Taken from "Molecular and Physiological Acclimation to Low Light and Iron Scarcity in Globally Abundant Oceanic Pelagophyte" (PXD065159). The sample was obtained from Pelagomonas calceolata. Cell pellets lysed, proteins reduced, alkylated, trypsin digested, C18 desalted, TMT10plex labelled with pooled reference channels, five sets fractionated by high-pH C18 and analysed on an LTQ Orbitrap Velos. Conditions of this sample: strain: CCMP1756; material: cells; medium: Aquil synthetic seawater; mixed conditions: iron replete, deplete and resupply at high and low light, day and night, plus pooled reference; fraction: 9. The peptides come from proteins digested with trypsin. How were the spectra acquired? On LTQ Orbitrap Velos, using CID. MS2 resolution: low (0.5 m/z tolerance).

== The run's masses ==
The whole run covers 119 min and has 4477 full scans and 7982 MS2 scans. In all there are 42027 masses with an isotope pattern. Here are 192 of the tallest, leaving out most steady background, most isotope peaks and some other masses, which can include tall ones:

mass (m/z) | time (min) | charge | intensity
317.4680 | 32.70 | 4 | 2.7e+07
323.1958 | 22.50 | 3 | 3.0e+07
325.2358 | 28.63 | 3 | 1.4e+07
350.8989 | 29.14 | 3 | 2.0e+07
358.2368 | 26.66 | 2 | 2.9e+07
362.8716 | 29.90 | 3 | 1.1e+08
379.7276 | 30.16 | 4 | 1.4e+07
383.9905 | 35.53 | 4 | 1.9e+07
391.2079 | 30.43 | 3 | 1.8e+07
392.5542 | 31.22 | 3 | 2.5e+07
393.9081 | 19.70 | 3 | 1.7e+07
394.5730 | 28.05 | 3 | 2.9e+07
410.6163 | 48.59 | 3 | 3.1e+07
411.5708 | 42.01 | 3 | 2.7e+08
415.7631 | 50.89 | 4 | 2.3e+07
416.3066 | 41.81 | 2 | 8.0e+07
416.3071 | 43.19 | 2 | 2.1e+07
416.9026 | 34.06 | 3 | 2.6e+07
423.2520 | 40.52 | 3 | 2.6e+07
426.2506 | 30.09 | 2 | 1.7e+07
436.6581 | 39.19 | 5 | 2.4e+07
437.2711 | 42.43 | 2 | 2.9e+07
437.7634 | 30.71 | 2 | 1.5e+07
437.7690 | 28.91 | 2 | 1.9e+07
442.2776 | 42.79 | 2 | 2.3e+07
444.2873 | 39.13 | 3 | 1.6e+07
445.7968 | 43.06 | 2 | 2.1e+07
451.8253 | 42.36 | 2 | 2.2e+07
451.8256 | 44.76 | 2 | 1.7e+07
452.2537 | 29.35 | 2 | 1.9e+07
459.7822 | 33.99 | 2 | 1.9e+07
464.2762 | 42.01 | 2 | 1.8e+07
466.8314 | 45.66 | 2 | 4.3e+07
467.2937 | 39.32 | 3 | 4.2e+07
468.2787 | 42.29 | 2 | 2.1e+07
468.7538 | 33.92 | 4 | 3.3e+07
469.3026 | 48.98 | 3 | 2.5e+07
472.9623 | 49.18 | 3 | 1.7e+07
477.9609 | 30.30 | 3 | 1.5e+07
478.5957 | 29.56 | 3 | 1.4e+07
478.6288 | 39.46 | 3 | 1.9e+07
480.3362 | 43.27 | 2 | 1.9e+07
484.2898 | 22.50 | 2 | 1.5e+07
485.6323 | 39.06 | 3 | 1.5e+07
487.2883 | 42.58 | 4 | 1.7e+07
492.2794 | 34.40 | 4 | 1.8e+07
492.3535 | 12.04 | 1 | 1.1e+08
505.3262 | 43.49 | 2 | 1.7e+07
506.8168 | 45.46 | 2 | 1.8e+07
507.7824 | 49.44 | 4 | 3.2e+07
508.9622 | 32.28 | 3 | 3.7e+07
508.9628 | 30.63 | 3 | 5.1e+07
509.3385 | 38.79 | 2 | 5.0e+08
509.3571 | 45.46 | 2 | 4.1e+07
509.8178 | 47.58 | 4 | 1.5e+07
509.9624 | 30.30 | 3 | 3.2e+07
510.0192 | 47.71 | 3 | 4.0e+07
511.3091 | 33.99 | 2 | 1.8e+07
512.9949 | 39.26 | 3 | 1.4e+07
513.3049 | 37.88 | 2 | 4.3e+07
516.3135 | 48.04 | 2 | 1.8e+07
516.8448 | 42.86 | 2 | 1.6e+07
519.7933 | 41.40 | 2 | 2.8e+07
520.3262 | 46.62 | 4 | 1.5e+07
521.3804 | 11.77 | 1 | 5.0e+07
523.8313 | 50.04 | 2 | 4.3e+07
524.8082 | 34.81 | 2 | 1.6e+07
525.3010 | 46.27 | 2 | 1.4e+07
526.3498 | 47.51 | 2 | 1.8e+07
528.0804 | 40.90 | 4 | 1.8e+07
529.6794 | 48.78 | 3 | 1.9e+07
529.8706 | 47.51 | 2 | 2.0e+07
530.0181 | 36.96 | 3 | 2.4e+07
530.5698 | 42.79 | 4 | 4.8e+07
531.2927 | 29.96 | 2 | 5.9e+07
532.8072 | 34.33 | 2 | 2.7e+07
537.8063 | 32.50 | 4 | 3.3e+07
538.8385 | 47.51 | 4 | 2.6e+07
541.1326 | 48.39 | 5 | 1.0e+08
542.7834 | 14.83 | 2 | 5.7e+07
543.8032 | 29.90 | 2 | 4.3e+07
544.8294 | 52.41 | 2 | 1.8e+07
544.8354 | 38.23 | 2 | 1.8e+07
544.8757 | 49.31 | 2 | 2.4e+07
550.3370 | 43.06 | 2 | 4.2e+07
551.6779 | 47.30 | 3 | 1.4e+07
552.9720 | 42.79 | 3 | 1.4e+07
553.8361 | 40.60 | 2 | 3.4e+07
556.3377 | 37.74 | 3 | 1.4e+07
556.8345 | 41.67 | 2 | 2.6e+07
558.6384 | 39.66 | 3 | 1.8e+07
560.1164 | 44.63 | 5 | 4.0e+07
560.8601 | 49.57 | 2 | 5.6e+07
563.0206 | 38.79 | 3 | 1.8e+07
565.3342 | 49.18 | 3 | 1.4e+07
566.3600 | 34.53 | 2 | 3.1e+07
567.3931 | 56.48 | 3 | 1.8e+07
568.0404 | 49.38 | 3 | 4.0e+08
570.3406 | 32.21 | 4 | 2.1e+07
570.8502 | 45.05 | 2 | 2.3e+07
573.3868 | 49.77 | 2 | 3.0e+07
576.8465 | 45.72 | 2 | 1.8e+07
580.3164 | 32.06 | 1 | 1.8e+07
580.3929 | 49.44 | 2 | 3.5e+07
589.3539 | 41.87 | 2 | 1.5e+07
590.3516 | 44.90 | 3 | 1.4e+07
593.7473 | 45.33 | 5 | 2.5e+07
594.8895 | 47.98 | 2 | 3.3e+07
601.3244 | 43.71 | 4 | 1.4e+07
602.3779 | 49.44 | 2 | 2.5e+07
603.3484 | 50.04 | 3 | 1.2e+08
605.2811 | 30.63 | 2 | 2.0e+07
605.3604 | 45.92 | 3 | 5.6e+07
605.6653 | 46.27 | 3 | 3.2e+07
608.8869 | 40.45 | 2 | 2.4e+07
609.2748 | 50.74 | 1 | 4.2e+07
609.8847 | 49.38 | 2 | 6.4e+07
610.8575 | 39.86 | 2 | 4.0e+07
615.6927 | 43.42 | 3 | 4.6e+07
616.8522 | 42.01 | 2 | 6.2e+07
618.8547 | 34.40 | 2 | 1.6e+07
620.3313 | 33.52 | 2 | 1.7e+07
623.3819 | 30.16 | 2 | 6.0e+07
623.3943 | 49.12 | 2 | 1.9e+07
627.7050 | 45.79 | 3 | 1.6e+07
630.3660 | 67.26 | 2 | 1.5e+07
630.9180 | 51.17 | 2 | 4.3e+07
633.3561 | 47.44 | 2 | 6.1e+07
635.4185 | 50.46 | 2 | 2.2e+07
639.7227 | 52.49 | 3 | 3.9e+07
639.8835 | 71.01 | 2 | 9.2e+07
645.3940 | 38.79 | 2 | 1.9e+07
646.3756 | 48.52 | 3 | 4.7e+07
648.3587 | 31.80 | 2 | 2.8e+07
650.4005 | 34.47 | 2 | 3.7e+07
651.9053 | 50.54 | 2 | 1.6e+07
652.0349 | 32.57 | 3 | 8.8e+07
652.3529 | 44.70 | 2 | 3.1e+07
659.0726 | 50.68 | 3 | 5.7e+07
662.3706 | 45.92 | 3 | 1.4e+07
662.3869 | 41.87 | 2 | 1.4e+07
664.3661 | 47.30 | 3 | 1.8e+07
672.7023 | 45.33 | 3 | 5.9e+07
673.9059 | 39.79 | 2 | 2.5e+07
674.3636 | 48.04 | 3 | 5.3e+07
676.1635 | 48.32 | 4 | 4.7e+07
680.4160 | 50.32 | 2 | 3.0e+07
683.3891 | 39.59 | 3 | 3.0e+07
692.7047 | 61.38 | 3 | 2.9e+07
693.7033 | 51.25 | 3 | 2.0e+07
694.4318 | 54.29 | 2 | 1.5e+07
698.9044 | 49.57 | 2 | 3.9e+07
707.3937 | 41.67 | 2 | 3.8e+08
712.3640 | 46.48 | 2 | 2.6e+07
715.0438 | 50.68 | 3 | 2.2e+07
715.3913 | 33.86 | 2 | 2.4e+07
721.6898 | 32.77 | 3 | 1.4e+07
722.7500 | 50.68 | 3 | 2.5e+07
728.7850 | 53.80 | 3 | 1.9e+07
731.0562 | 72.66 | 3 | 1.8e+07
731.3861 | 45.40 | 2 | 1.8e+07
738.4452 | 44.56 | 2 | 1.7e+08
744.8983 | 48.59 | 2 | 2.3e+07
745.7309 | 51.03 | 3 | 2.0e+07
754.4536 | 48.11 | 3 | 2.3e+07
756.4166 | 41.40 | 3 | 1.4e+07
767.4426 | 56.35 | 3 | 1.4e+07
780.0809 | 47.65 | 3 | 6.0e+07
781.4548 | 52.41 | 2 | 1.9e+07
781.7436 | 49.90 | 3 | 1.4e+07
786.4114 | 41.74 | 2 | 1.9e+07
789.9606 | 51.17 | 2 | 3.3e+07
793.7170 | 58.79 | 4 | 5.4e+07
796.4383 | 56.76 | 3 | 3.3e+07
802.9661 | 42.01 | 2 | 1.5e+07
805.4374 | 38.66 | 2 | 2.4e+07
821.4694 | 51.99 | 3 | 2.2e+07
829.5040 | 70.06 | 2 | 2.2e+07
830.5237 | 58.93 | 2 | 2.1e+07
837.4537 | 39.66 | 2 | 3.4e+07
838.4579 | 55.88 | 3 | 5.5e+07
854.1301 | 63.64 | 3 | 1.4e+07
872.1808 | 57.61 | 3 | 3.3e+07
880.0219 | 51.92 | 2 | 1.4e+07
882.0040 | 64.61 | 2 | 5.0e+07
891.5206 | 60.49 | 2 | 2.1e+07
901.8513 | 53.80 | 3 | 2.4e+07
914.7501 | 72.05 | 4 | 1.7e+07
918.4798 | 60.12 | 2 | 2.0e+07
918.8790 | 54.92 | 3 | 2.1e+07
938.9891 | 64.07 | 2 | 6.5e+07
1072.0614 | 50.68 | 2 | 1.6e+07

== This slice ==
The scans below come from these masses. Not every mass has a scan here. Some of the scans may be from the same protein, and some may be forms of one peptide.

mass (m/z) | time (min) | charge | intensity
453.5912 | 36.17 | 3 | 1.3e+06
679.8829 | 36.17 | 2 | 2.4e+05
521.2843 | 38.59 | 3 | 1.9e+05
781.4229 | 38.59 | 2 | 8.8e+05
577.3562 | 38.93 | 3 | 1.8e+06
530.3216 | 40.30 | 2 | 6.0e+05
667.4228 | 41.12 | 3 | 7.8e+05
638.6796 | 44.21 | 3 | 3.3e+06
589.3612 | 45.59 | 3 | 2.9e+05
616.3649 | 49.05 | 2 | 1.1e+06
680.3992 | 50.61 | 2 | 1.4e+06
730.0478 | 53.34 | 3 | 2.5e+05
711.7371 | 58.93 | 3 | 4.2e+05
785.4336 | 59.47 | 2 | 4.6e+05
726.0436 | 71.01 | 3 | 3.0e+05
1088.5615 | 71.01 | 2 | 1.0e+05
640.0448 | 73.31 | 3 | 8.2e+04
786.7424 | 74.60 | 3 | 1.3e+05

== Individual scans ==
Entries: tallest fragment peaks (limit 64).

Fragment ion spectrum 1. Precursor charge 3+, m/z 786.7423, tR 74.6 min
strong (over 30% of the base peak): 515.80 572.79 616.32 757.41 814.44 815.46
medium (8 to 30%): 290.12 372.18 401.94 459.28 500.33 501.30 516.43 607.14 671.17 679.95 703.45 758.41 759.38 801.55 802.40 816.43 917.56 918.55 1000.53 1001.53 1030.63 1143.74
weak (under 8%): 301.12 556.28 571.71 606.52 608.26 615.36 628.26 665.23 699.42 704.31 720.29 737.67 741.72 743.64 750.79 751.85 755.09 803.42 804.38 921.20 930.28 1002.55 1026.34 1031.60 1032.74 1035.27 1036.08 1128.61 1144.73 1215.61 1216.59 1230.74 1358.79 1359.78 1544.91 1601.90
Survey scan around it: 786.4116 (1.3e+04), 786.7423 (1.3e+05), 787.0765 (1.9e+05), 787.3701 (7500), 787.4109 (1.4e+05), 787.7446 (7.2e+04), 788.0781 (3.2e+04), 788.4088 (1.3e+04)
Fragment assignments: 290.12: y2 +DR, 500.33: y4 +PL, 757.41: y6 +PC(+57.02), 814.44: y7 +G, 1000.53: y8 +W, 1128.61: y9 +Q, 1215.61: y10 +S, 301.12: b1 +(+229.16)-A, 372.18: b2 +A, 703.45: b5 +PSF, 802.40: b6 +V, 401.94: b6^2+, 917.56: b7 +D, 459.28: b7^2+, 1030.63: b8 +L, 515.80: b8^2+, 1143.74: b9 +L, 572.79: b9^2+, 1230.74: b10 +S, 616.32: b10^2+, 1358.79: b11 +Q, 679.95: b11^2+, 1544.91: b12 +W, 1601.90: b13 +G, 801.55: b13^2+, 1035.27: b17^2+, 607.14: b10-H2O^2+, 671.17: b11-H2O^2+, 921.20: b15-H2O^2+, 501.30: y4 M+1, 704.31: b5 M+1, 758.41: y6 M+1, 803.42: b6 M+1, 815.46: y7 M+1, 918.55: b7 M+1, 1001.53: y8 M+1, 1031.60: b8 M+1, 1144.73: b9 M+1, 1216.59: y10 M+1, 1359.78: b11 M+1
Putative peptide: (+229.16)-AAPSFVDLLSQWGPC(+57.02)PLDR
Chance of being right: 99%
Protein: Tr-type G domain-containing protein (PECAL_3P12830, A0A8J2WWJ5)

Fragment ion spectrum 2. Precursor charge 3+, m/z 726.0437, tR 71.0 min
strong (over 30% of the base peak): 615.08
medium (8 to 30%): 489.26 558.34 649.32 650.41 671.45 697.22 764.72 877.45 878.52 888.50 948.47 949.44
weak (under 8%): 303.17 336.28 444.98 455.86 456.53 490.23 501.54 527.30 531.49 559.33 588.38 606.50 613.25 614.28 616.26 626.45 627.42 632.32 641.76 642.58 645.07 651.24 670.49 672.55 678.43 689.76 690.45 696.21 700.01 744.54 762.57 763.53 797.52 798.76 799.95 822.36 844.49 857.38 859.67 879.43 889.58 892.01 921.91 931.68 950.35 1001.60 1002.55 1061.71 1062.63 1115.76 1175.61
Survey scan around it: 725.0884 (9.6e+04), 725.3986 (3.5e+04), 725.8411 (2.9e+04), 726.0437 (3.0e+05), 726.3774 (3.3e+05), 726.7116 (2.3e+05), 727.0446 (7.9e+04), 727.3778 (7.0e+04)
Fragment assignments: 303.17: y2 +QR, 489.26: y3 +W, 649.32: y4 +C(+57.02), 877.45: y6 +DL, 948.47: y7 +A, 531.49: y8^2+ +L, 1175.61: y9 +N, 588.38: y9^2+, 671.45: b4, 888.50: b6 +GC(+57.02), 1001.60: b7 +L, 1115.76: b8 +N, 615.08: b9^2+ +L, 650.41: b10^2+ +A, 764.72: b12^2+ +DL, 844.49: b13^2+ +C(+57.02), 558.34: b3 or b8^2+, 490.23: y3 M+1, 672.55: b4 M+1, 878.52: y6 M+1, 889.58: b6 M+1, 949.44: y7 M+1, 1002.55: b7 M+1
Putative peptide: (+229.16)-TNIIGC(+57.02)LNLADLC(+57.02)WQR
Chance of being right: 99%
Protein: RmlD-like substrate binding domain-containing protein (PCAL00307_LOCUS3268, A0A7S3ZMC1)

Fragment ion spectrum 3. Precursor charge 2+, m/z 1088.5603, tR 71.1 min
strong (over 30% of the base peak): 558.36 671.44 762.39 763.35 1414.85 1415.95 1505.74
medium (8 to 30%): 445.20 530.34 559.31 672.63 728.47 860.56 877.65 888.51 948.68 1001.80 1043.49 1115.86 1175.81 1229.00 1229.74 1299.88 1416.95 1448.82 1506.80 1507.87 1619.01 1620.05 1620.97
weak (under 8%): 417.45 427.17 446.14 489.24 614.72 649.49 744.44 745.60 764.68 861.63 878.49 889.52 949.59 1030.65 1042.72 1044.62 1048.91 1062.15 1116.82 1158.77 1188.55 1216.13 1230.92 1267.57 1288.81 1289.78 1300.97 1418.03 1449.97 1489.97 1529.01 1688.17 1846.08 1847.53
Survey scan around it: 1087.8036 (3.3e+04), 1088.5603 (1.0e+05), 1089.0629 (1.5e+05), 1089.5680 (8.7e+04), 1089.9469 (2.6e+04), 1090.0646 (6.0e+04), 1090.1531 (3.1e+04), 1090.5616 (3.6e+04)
The same neutral mass as scan 2, at another charge and at about the same time. Recurring here: scan 2's b6, b7, b8, y3, y4, y6, y7 and y9.
Fragment assignments: 489.24: y3 +WQR, 649.49: y4 +C(+57.02), 762.39: y5 +L, 877.65: y6 +D, 948.68: y7 +A, 1175.81: y9 +NL, 1288.81: y10 +L, 1448.82: y11 +C(+57.02), 1505.74: y12 +G, 1619.01: y13 +I, 445.20: b2 +(+229.16)-TN, 558.36: b3 +I, 671.44: b4 +I, 728.47: b5 +G, 888.51: b6 +C(+57.02), 1001.80: b7 +L, 1115.86: b8 +N, 1229.00: b9 +L, 1299.88: b10 +A, 1414.85: b11 +D, 1688.17: b13 +LC(+57.02), 745.60: y5-NH3, 1043.49: y8-H2O, 1158.77: y9-NH3, 427.17: b2-H2O, 417.45: a2, 530.34: a3, 860.56: a6 or y6-NH3, 446.14: b2 M+1, 559.31: b3 M+1, 672.63: b4 M+1, 763.35: y5 M+1, 878.49: y6 M+1, 889.52: b6 M+1, 949.59: y7 M+1, 1116.82: b8 M+1, 1289.78: y10 M+1, 1300.97: b10 M+1, 1415.95: b11 M+1, 1449.97: y11 M+1, 1506.80: y12 M+1
Putative peptide: (+229.16)-TNIIGC(+57.02)LNLADLC(+57.02)WQR
Chance of being right: 99%
Protein: RmlD-like substrate binding domain-containing protein (PCAL00307_LOCUS3268, A0A7S3ZMC1)

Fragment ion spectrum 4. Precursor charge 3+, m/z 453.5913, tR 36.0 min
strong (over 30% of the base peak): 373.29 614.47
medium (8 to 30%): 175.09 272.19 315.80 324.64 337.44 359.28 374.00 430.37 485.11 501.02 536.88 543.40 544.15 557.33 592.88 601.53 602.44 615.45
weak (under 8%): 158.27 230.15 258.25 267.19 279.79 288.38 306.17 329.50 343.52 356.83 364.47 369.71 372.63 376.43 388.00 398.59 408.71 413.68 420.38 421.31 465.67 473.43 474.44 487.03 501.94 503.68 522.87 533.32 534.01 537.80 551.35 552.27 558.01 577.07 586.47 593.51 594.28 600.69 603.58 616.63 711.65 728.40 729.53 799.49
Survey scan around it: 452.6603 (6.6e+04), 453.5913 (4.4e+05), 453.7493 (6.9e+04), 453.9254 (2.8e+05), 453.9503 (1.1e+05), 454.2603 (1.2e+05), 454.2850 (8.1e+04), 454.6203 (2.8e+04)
Fragment assignments: 175.09: y1 +R, 430.37: y4 +ALA, 543.40: y5 +L, 272.19: y5^2+, 614.47: y6 +A, 729.53: y7 +D, 315.80: b3^2+ +(+229.16)-ERD, 373.29: b4^2+ +D, 408.71: b5^2+ +A, 557.33: b8^2+ +LAL, 592.88: b9^2+ +A, 728.40: b4-NH3, 602.44: a3, 359.28: y3 or b1, 501.02: y9^2+ or b7^2+, 615.45: y6 M+1
Putative peptide: (+229.16)-ERDDALALAR
Chance of being right: 98%
Protein: Pre-mRNA-processing factor 19 (PCAL00307_LOCUS22041, A0A7S4A7T4)

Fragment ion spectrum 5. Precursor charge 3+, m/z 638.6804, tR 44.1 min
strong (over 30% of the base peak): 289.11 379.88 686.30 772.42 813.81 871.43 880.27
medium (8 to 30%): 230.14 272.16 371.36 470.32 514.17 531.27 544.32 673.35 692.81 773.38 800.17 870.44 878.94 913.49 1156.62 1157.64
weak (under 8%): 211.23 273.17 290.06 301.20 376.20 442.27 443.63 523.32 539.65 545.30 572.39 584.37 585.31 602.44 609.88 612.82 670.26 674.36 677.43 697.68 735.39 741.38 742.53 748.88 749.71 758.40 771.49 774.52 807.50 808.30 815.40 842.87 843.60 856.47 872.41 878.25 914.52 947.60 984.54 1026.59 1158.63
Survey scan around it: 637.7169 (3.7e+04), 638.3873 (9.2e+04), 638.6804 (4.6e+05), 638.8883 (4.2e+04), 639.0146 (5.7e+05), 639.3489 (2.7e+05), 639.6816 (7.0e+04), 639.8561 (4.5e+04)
Fragment assignments: 289.11: y2 +NR, 531.27: y4 +LE, 758.40: y6 +AR, 379.88: y6^2+, 686.30: y12^2+, 807.50: y15^2+ +AGD, 301.20: b1 +(+229.16)-A, 544.32: b4 +AGD, 673.35: b5 +E, 772.42: b6 +V, 871.43: b7 +V, 984.54: b8 +L, 1156.62: b10 +GD, 692.81: b12^2+ +AR, 748.88: b13^2+ +L, 813.81: b14^2+ +E, 870.44: b15^2+ +N, 272.16: y2-NH3, 741.38: y6-NH3, 856.47: y7-NH3, 913.49: y8-NH3, 1026.59: y9-NH3, 545.30: b4 M+1, 674.36: b5 M+1, 742.53: y6-NH3 M+1, 773.38: b6 M+1, 872.41: b7 M+1, 914.52: y8-NH3 M+1, 1157.64: b10 M+1
Putative peptide: (+229.16)-AAGDEVVLGDARLENR
Chance of being right: 99%
Protein: RmlD-like substrate binding domain-containing protein (PCAL00307_LOCUS3268, A0A7S3ZMC1)

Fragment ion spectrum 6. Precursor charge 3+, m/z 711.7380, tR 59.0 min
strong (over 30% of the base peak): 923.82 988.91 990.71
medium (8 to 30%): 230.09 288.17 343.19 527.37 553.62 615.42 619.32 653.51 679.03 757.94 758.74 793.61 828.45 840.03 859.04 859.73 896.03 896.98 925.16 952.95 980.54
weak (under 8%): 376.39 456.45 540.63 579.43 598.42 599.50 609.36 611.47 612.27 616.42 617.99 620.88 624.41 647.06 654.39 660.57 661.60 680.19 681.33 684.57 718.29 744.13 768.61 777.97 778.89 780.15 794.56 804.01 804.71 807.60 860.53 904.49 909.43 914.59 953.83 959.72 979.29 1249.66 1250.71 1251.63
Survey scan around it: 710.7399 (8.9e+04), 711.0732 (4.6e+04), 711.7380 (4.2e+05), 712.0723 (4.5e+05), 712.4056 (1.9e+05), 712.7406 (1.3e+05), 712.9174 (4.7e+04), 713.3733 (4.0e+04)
Fragment assignments: 288.17: y2 +LR, 619.32: y5 +AME, 553.62: y7^2+ +K(+229.16)E, 617.99: y8^2+ +E, 653.51: y9^2+ +A, 768.61: y11^2+ +TE, 804.01: y12^2+ +A, 896.03: y14^2+ +LA, 343.19: b1 +(+229.16)-L, 456.45: b2 +L, 527.37: b3 +A, 598.42: b4 +A, 828.45: b6 +TE, 757.94: b10^2+, 793.61: b11^2+ +A, 859.04: b12^2+ +M, 923.82: b13^2+ +E, 980.54: b14^2+ +L
Putative peptide: (+229.16)-LLAATEAEK(+229.16)EAMELR
Chance of being right: 99%
Protein: methionine synthase (PECAL_6P10340, A0A8J2X778)

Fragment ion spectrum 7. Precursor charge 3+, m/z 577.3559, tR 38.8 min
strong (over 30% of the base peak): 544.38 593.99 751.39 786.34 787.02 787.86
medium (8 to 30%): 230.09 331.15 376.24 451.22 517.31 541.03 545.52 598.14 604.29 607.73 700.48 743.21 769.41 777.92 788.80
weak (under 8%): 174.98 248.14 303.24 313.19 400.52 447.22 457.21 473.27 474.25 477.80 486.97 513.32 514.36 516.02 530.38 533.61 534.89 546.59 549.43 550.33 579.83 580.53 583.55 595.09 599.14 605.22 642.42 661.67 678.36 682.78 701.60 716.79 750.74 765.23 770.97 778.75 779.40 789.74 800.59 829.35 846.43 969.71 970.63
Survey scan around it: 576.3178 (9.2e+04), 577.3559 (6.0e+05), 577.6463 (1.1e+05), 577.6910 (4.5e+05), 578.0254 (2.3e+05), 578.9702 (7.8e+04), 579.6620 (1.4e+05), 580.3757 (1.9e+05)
Fragment assignments: 376.24: y1 +K(+229.16), 447.22: y2 +A, 544.38: y3 +P, 451.22: y4^2+ +K(+229.16), 607.73: y7^2+ +SPQ, 700.48: y8^2+ +W, 331.15: b1 +(+229.16)-T, 517.31: b2 +W, 604.29: b3 +S, 829.35: b5 +PQ, 593.99: b6^2+ +K(+229.16), 642.42: b7^2+ +P, 303.24: a1, 545.52: y3 M+1, 605.22: b3 M+1
Putative peptide: (+229.16)-TWSPQK(+229.16)PAK(+229.16)
Chance of being right: 99%
Protein: Pre-mRNA-processing factor 19 (PCAL00307_LOCUS22041, A0A7S4A7T4)

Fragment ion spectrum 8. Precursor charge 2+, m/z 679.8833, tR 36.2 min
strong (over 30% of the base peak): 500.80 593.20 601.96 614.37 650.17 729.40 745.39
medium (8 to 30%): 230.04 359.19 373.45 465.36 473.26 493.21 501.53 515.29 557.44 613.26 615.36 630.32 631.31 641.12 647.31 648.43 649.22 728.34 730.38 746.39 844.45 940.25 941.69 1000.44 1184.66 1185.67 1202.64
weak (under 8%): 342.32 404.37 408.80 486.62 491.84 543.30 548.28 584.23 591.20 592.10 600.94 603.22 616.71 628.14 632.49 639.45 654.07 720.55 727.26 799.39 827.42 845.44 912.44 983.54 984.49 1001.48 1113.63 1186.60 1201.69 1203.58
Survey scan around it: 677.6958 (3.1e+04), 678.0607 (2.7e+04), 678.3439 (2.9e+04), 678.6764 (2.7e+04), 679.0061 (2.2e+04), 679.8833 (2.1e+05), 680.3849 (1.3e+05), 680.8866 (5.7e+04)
The same neutral mass as scan 4, at another charge and at about the same time. The peaks in common include that scan's b8^2+, b9^2+, y5, y6 and y7.
Fragment assignments: 543.30: y5, 614.37: y6 +A, 729.40: y7 +D, 844.45: y8 +D, 515.29: b2 +(+229.16)-ER, 630.32: b3 +D, 745.39: b4 +D, 465.36: b6^2+ +AL, 1113.63: b8 +AL, 557.44: b8^2+, 1184.66: b9 +A, 593.20: b9^2+, 827.42: y8-NH3, 613.26: b3-NH3, 727.26: b4-H2O, 728.34: b4-NH3, 799.39: b5-NH3, 912.44: b6-NH3, 359.19: y3 or b1, 500.80: y9^2+ or b7^2+, 1000.44: y9 or b7, 615.36: y6 M+1, 631.31: b3 M+1, 730.38: y7 M+1, 746.39: b4 M+1, 845.44: y8 M+1, 1185.67: b9 M+1
Putative peptide: (+229.16)-ERDDALALAR
Chance of being right: 99%
Protein: Pre-mRNA-processing factor 19 (PCAL00307_LOCUS22041, A0A7S4A7T4)

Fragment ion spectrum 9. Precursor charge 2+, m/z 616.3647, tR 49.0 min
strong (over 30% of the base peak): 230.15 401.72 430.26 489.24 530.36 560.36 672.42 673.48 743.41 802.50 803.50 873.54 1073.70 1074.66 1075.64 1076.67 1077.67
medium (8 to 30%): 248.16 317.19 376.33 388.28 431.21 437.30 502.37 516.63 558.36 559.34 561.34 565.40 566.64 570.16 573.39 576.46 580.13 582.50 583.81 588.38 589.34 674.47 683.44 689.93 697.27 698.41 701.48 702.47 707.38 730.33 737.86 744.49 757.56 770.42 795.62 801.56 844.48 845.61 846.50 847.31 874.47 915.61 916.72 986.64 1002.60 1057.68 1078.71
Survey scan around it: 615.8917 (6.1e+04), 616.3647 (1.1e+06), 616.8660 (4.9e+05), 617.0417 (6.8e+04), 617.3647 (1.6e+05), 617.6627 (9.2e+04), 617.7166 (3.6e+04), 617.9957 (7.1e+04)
Fragment assignments: 430.26: y4, 559.34: y5 +E, 672.42: y6 +L, 743.41: y7 +A, 844.48: y8 +T, 915.61: y9 +A, 317.19: b1 +(+229.16)-S, 388.28: b2 +A, 489.24: b3 +T, 560.36: b4 +A, 673.48: b5 +L, 802.50: b6 +E, 873.54: b7 +A, 986.64: b8 +L, 1057.68: b9 +A, 431.21: y4 M+1, 561.34: b4 M+1, 674.47: b5 M+1, 803.50: b6 M+1, 874.47: b7 M+1, 916.72: y9 M+1
Putative peptide: (+229.16)-SATALEALAR
Chance of being right: 99%
Protein: SEC7 domain-containing protein (PCAL00307_LOCUS6331, A0A7S3ZQR5)

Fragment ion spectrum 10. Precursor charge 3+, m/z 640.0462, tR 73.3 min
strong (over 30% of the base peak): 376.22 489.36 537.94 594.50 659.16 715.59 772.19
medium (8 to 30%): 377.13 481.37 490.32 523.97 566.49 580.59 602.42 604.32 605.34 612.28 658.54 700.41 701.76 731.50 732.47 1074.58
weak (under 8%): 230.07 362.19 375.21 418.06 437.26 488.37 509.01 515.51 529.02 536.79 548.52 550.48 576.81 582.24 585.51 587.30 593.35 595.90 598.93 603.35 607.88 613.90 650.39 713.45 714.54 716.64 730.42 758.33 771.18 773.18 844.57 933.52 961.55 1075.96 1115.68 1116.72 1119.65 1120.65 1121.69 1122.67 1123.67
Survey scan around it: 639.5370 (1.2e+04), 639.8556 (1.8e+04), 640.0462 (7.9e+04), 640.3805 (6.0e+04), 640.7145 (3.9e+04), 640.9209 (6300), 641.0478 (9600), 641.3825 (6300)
Fragment assignments: 376.22: y1 +K(+229.16), 489.36: y2 +I, 602.42: y3 +L, 731.50: y4 +E, 844.57: y5 +I, 587.30: b3 +(+229.16)-NGW, 700.41: b4 +I, 961.55: b7 +GGM(+15.99), 481.37: b7^2+, 1074.58: b8 +L, 537.94: b8^2+, 594.50: b9^2+ +I, 659.16: b10^2+ +E, 715.59: b11^2+ +L, 772.19: b12^2+ +I, 713.45: y4-H2O, 377.13: y1 M+1, 490.32: y2 M+1, 603.35: y3 M+1, 732.47: y4 M+1
Putative peptide: (+229.16)-NGWIGGM(+15.99)LIELIK(+229.16)
Chance of being right: 99%
Protein: RmlD-like substrate binding domain-containing protein (PCAL00307_LOCUS3268, A0A7S3ZMC1)

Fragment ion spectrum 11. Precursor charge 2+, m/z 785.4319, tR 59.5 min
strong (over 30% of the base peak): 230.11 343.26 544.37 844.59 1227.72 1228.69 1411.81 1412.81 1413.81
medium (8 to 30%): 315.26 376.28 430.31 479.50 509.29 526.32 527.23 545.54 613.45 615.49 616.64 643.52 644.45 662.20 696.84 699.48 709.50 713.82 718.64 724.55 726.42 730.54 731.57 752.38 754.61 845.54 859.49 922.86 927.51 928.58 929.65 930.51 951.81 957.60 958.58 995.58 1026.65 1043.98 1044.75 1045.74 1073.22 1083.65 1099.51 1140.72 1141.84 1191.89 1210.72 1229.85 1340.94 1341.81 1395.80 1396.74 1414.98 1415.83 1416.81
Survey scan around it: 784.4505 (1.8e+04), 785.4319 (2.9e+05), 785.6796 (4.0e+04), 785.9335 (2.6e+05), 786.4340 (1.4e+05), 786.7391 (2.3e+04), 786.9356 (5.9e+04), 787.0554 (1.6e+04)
Fragment assignments: 613.45: y5, 726.42: y6 +L, 927.51: y8 +SN, 1026.65: y9 +V, 1083.65: y10 +G, 1140.72: y11 +G, 1227.72: y12 +S, 343.26: b1 +(+229.16)-I, 430.31: b2 +S, 544.37: b4 +GG, 643.52: b5 +V, 730.54: b6 +S, 844.59: b7 +N, 957.60: b8 +L, 1044.75: b9 +S, 1191.89: b10 +F, 1395.80: b12 +GF, 709.50: y6-NH3, 1210.72: y12-NH3, 315.26: a1, 615.49: a5, 929.65: a8, 526.32: y4 or b4-H2O, 545.54: b4 M+1, 644.45: b5 M+1, 845.54: b7 M+1, 928.58: y8 M+1, 958.58: b8 M+1, 1045.74: b9 M+1, 1228.69: y12 M+1, 1396.74: b12 M+1
Putative peptide: (+229.16)-ISGGVSNLSFGFR
Chance of being right: 99%
Protein: methionine synthase (PECAL_6P10340, A0A8J2X778)

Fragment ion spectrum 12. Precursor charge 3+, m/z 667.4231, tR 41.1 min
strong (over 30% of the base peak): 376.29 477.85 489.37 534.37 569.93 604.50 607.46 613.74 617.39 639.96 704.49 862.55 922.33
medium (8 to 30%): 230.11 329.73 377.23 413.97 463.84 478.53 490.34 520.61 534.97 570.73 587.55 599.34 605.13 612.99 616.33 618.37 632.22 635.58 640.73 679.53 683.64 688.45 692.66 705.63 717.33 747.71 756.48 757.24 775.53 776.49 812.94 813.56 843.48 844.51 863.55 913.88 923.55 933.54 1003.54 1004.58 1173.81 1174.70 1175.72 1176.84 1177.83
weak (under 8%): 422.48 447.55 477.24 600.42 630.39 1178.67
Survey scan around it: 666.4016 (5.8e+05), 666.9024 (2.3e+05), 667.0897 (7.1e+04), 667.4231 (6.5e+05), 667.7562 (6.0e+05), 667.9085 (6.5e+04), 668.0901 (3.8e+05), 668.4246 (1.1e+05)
Fragment assignments: 376.29: y1 +K(+229.16), 489.37: y2 +I, 617.39: y3 +Q, 704.49: y4 +S, 775.53: y5 +A, 862.55: y6 +S, 933.54: y7 +A, 1174.70: y9 +QL, 329.73: b2^2+ +(+229.16)-K(+229.16)A, 413.97: b4^2+ +PA, 477.85: b5^2+ +Q, 534.37: b6^2+ +L, 569.93: b7^2+ +A, 613.74: b8^2+ +S, 692.66: b10^2+ +AS, 756.48: b11^2+ +Q, 812.94: b12^2+ +I, 604.50: b8-H2O^2+, 639.96: b9-H2O^2+, 683.64: b10-H2O^2+, 747.71: b11-H2O^2+, 630.39: a2, 377.23: y1 M+1, 490.34: y2 M+1, 618.37: y3 M+1, 705.63: y4 M+1, 776.49: y5 M+1, 863.55: y6 M+1, 1175.72: y9 M+1
Putative peptide: (+229.16)-K(+229.16)APAQLASASQIK(+229.16)
Chance of being right: 99%
Protein: Pre-mRNA-processing factor 19 (PCAL00307_LOCUS22041, A0A7S4A7T4)

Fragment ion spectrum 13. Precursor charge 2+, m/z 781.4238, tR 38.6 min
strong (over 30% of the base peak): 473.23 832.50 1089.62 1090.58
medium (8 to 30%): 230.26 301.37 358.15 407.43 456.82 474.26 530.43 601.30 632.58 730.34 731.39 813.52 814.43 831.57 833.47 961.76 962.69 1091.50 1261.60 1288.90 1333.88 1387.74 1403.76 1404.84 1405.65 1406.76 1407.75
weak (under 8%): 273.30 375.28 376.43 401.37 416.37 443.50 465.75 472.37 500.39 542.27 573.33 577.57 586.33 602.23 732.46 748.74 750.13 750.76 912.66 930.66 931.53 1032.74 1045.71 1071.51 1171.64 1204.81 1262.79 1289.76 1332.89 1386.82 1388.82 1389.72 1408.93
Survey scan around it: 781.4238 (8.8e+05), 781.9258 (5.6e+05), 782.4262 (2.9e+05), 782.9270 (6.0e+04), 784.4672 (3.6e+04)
Fragment assignments: 632.58: y6, 832.50: y8 +TV, 961.76: y9 +E, 1032.74: y10 +A, 1089.62: y11 +G, 1204.81: y12 +D, 1261.60: y13 +G, 301.37: b1 +(+229.16)-A, 358.15: b2 +G, 473.23: b3 +D, 530.43: b4 +G, 601.30: b5 +A, 730.34: b6 +E, 831.57: b7 +T, 930.66: b8 +V, 1288.90: b12, 1387.74: b13 +V, 1071.51: y11-H2O, 813.52: b7-H2O, 912.66: b8-H2O, 1171.64: b11-H2O, 273.30: a1, 573.33: a5, 474.26: b3 M+1, 602.23: b5 M+1, 814.43: b7-H2O M+1, 833.47: y8 M+1, 1090.58: y11 M+1, 1262.79: y13 M+1, 1289.76: b12 M+1, 1388.82: b13 M+1
Putative peptide: (+229.16)-AGDGAETVSTAVVR
Chance of being right: 99%
Protein: Calmodulin (PECAL_4P27440, A0A8J2SQT3)

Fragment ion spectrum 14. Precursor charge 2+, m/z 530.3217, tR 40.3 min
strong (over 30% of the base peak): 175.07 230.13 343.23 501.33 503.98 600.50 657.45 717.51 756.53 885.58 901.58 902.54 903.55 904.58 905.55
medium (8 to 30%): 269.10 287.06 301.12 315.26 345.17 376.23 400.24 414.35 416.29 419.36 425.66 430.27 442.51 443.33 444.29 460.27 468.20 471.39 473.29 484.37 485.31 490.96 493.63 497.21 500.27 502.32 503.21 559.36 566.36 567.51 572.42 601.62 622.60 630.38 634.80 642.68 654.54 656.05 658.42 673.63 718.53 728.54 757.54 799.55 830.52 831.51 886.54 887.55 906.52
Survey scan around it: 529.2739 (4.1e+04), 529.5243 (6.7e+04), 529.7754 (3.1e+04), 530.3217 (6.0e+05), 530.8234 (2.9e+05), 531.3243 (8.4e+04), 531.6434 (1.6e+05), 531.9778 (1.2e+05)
Fragment assignments: 175.07: y1 +R, 460.27: y4 +GVE, 559.36: y5 +V, 630.38: y6 +A, 717.51: y7 +S, 343.23: b1 +(+229.16)-L, 430.27: b2 +S, 501.33: b3 +A, 600.50: b4 +V, 657.45: b5 +G, 756.53: b6 +V, 885.58: b7 +E, 315.26: a1, 473.29: a3, 502.32: b3 M+1, 601.62: b4 M+1, 658.42: b5 M+1, 718.53: y7 M+1, 757.54: b6 M+1, 886.54: b7 M+1
Putative peptide: (+229.16)-LSAVGVER
Chance of being right: 99%
Protein: SEC7 domain-containing protein (PCAL00307_LOCUS6331, A0A7S3ZQR5)

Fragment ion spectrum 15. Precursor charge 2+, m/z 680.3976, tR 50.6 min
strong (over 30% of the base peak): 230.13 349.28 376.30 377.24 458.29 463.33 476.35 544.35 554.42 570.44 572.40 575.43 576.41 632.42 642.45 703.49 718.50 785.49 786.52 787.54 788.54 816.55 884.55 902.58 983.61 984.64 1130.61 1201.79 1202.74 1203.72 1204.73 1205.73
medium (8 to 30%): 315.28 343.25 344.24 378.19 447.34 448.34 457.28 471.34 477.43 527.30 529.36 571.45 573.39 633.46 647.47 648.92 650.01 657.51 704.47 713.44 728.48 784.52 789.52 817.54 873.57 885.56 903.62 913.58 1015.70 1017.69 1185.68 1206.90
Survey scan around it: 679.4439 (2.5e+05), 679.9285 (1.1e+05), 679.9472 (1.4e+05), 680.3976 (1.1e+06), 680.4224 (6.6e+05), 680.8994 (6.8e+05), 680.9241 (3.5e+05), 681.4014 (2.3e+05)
Fragment assignments: 544.35: y5, 657.51: y6 +I, 728.48: y7 +A, 785.49: y8 +G, 884.55: y9 +V, 983.61: y10 +V, 377.24: b1 +(+229.16)-F, 476.35: b2 +V, 575.43: b3 +V, 632.42: b4 +G, 703.49: b5 +A, 816.55: b6 +I, 873.57: b7 +G, 1185.68: b10 +PTN, 527.30: y5-NH3, 458.29: b2-H2O, 349.28: a1, 378.19: b1 M+1, 477.43: b2 M+1, 633.46: b4 M+1, 704.47: b5 M+1, 786.52: y8 M+1, 817.54: b6 M+1, 885.56: y9 M+1, 984.64: y10 M+1
Putative peptide: (+229.16)-FVVGAIGPTNR
Chance of being right: 90%
Protein: methionine synthase (PECAL_6P10340, A0A8J2X778)

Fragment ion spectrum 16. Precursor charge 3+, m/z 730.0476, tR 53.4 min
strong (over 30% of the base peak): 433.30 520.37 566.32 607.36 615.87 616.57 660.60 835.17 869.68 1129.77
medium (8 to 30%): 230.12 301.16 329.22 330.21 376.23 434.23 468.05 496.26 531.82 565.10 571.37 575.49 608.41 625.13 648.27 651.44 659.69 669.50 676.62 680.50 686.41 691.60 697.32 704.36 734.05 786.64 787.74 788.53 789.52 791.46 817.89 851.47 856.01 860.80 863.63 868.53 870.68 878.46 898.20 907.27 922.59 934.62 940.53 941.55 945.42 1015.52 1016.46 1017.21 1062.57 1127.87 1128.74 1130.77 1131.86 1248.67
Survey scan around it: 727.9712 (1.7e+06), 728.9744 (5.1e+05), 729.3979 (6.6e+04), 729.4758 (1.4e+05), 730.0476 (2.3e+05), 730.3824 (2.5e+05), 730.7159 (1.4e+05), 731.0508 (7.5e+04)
Fragment assignments: 376.23: y1 +K(+229.16), 433.30: y2 +G, 520.37: y3 +S, 607.36: y4 +S, 940.53: y7 +AFD, 934.62: b7, 1062.57: b9 +GA, 531.82: b9^2+, 575.49: b10^2+ +S, 1248.67: b11 +V, 625.13: b11^2+, 660.60: b12^2+ +A, 734.05: b13^2+ +F, 791.46: b14^2+ +D, 835.17: b15^2+ +S, 878.46: b16^2+ +S, 907.27: b17^2+ +G, 851.47: y6-H2O, 566.32: b10-H2O^2+, 615.87: b11-H2O^2+, 651.44: b12-H2O^2+, 898.20: b17-H2O^2+, 869.68: b16-H2O^2+ or y6, 434.23: y2 M+1, 608.41: y4 M+1, 941.55: y7 M+1
Putative peptide: (+229.16)-SFQVDGAGASVAFDSSGK(+229.16)
Chance of being right: 99%
Protein: Pre-mRNA-processing factor 19 (PCAL00307_LOCUS22041, A0A7S4A7T4)

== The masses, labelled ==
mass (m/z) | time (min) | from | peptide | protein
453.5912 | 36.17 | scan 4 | (+229.16)-ERDDALALAR | Pre-mRNA-processing factor 19 (A0A7S4A7T4)
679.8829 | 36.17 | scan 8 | (+229.16)-ERDDALALAR | Pre-mRNA-processing factor 19 (A0A7S4A7T4)
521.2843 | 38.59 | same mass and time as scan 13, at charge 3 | (+229.16)-AGDGAETVSTAVVR | Calmodulin (A0A8J2SQT3)
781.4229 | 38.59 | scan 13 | (+229.16)-AGDGAETVSTAVVR | Calmodulin (A0A8J2SQT3)
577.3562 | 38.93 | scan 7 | (+229.16)-TWSPQK(+229.16)PAK(+229.16) | Pre-mRNA-processing factor 19 (A0A7S4A7T4)
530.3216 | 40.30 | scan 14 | (+229.16)-LSAVGVER | SEC7 domain-containing protein (A0A7S3ZQR5)
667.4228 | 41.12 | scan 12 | (+229.16)-K(+229.16)APAQLASASQIK(+229.16) | Pre-mRNA-processing factor 19 (A0A7S4A7T4)
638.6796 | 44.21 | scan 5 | (+229.16)-AAGDEVVLGDARLENR | RmlD-like substrate binding domain-containing protein (A0A7S3ZMC1)
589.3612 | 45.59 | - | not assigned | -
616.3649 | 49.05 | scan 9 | (+229.16)-SATALEALAR | SEC7 domain-containing protein (A0A7S3ZQR5)
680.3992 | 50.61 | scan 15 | (+229.16)-FVVGAIGPTNR | methionine synthase (A0A8J2X778)
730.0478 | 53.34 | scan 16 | (+229.16)-SFQVDGAGASVAFDSSGK(+229.16) | Pre-mRNA-processing factor 19 (A0A7S4A7T4)
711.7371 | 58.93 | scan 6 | (+229.16)-LLAATEAEK(+229.16)EAMELR | methionine synthase (A0A8J2X778)
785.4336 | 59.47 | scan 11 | (+229.16)-ISGGVSNLSFGFR | methionine synthase (A0A8J2X778)
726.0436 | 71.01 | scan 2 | (+229.16)-TNIIGC(+57.02)LNLADLC(+57.02)WQR | RmlD-like substrate binding domain-containing protein (A0A7S3ZMC1)
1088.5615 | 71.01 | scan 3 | (+229.16)-TNIIGC(+57.02)LNLADLC(+57.02)WQR | RmlD-like substrate binding domain-containing protein (A0A7S3ZMC1)
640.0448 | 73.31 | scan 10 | (+229.16)-NGWIGGM(+15.99)LIELIK(+229.16) | RmlD-like substrate binding domain-containing protein (A0A7S3ZMC1)
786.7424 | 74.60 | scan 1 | (+229.16)-AAPSFVDLLSQWGPC(+57.02)PLDR | Tr-type G domain-containing protein (A0A8J2WWJ5)

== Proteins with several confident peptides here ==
- Scans 2, 3, 5 and 10: 3 peptides of RmlD-like substrate binding domain-containing protein (PCAL00307_LOCUS3268, A0A7S3ZMC1). These scans cover residues 16-44 and 84-99 of its 308 residues.
- Scans 4, 7, 8, 12 and 16: 4 peptides of Pre-mRNA-processing factor 19 (PCAL00307_LOCUS22041, A0A7S4A7T4). These scans cover residues 122-131, 169-190 and 388-405 of its 459 residues.
- Scans 6, 11 and 15: 3 peptides of methionine synthase (PECAL_6P10340, A0A8J2X778). These scans cover residues 224-234, 662-674 and 1491-1505 of its 2120 residues.
- Scans 9 and 14: 2 peptides of SEC7 domain-containing protein (PCAL00307_LOCUS6331, A0A7S3ZQR5). These scans cover residues 1046-1053 and 1286-1295 of its 1800 residues.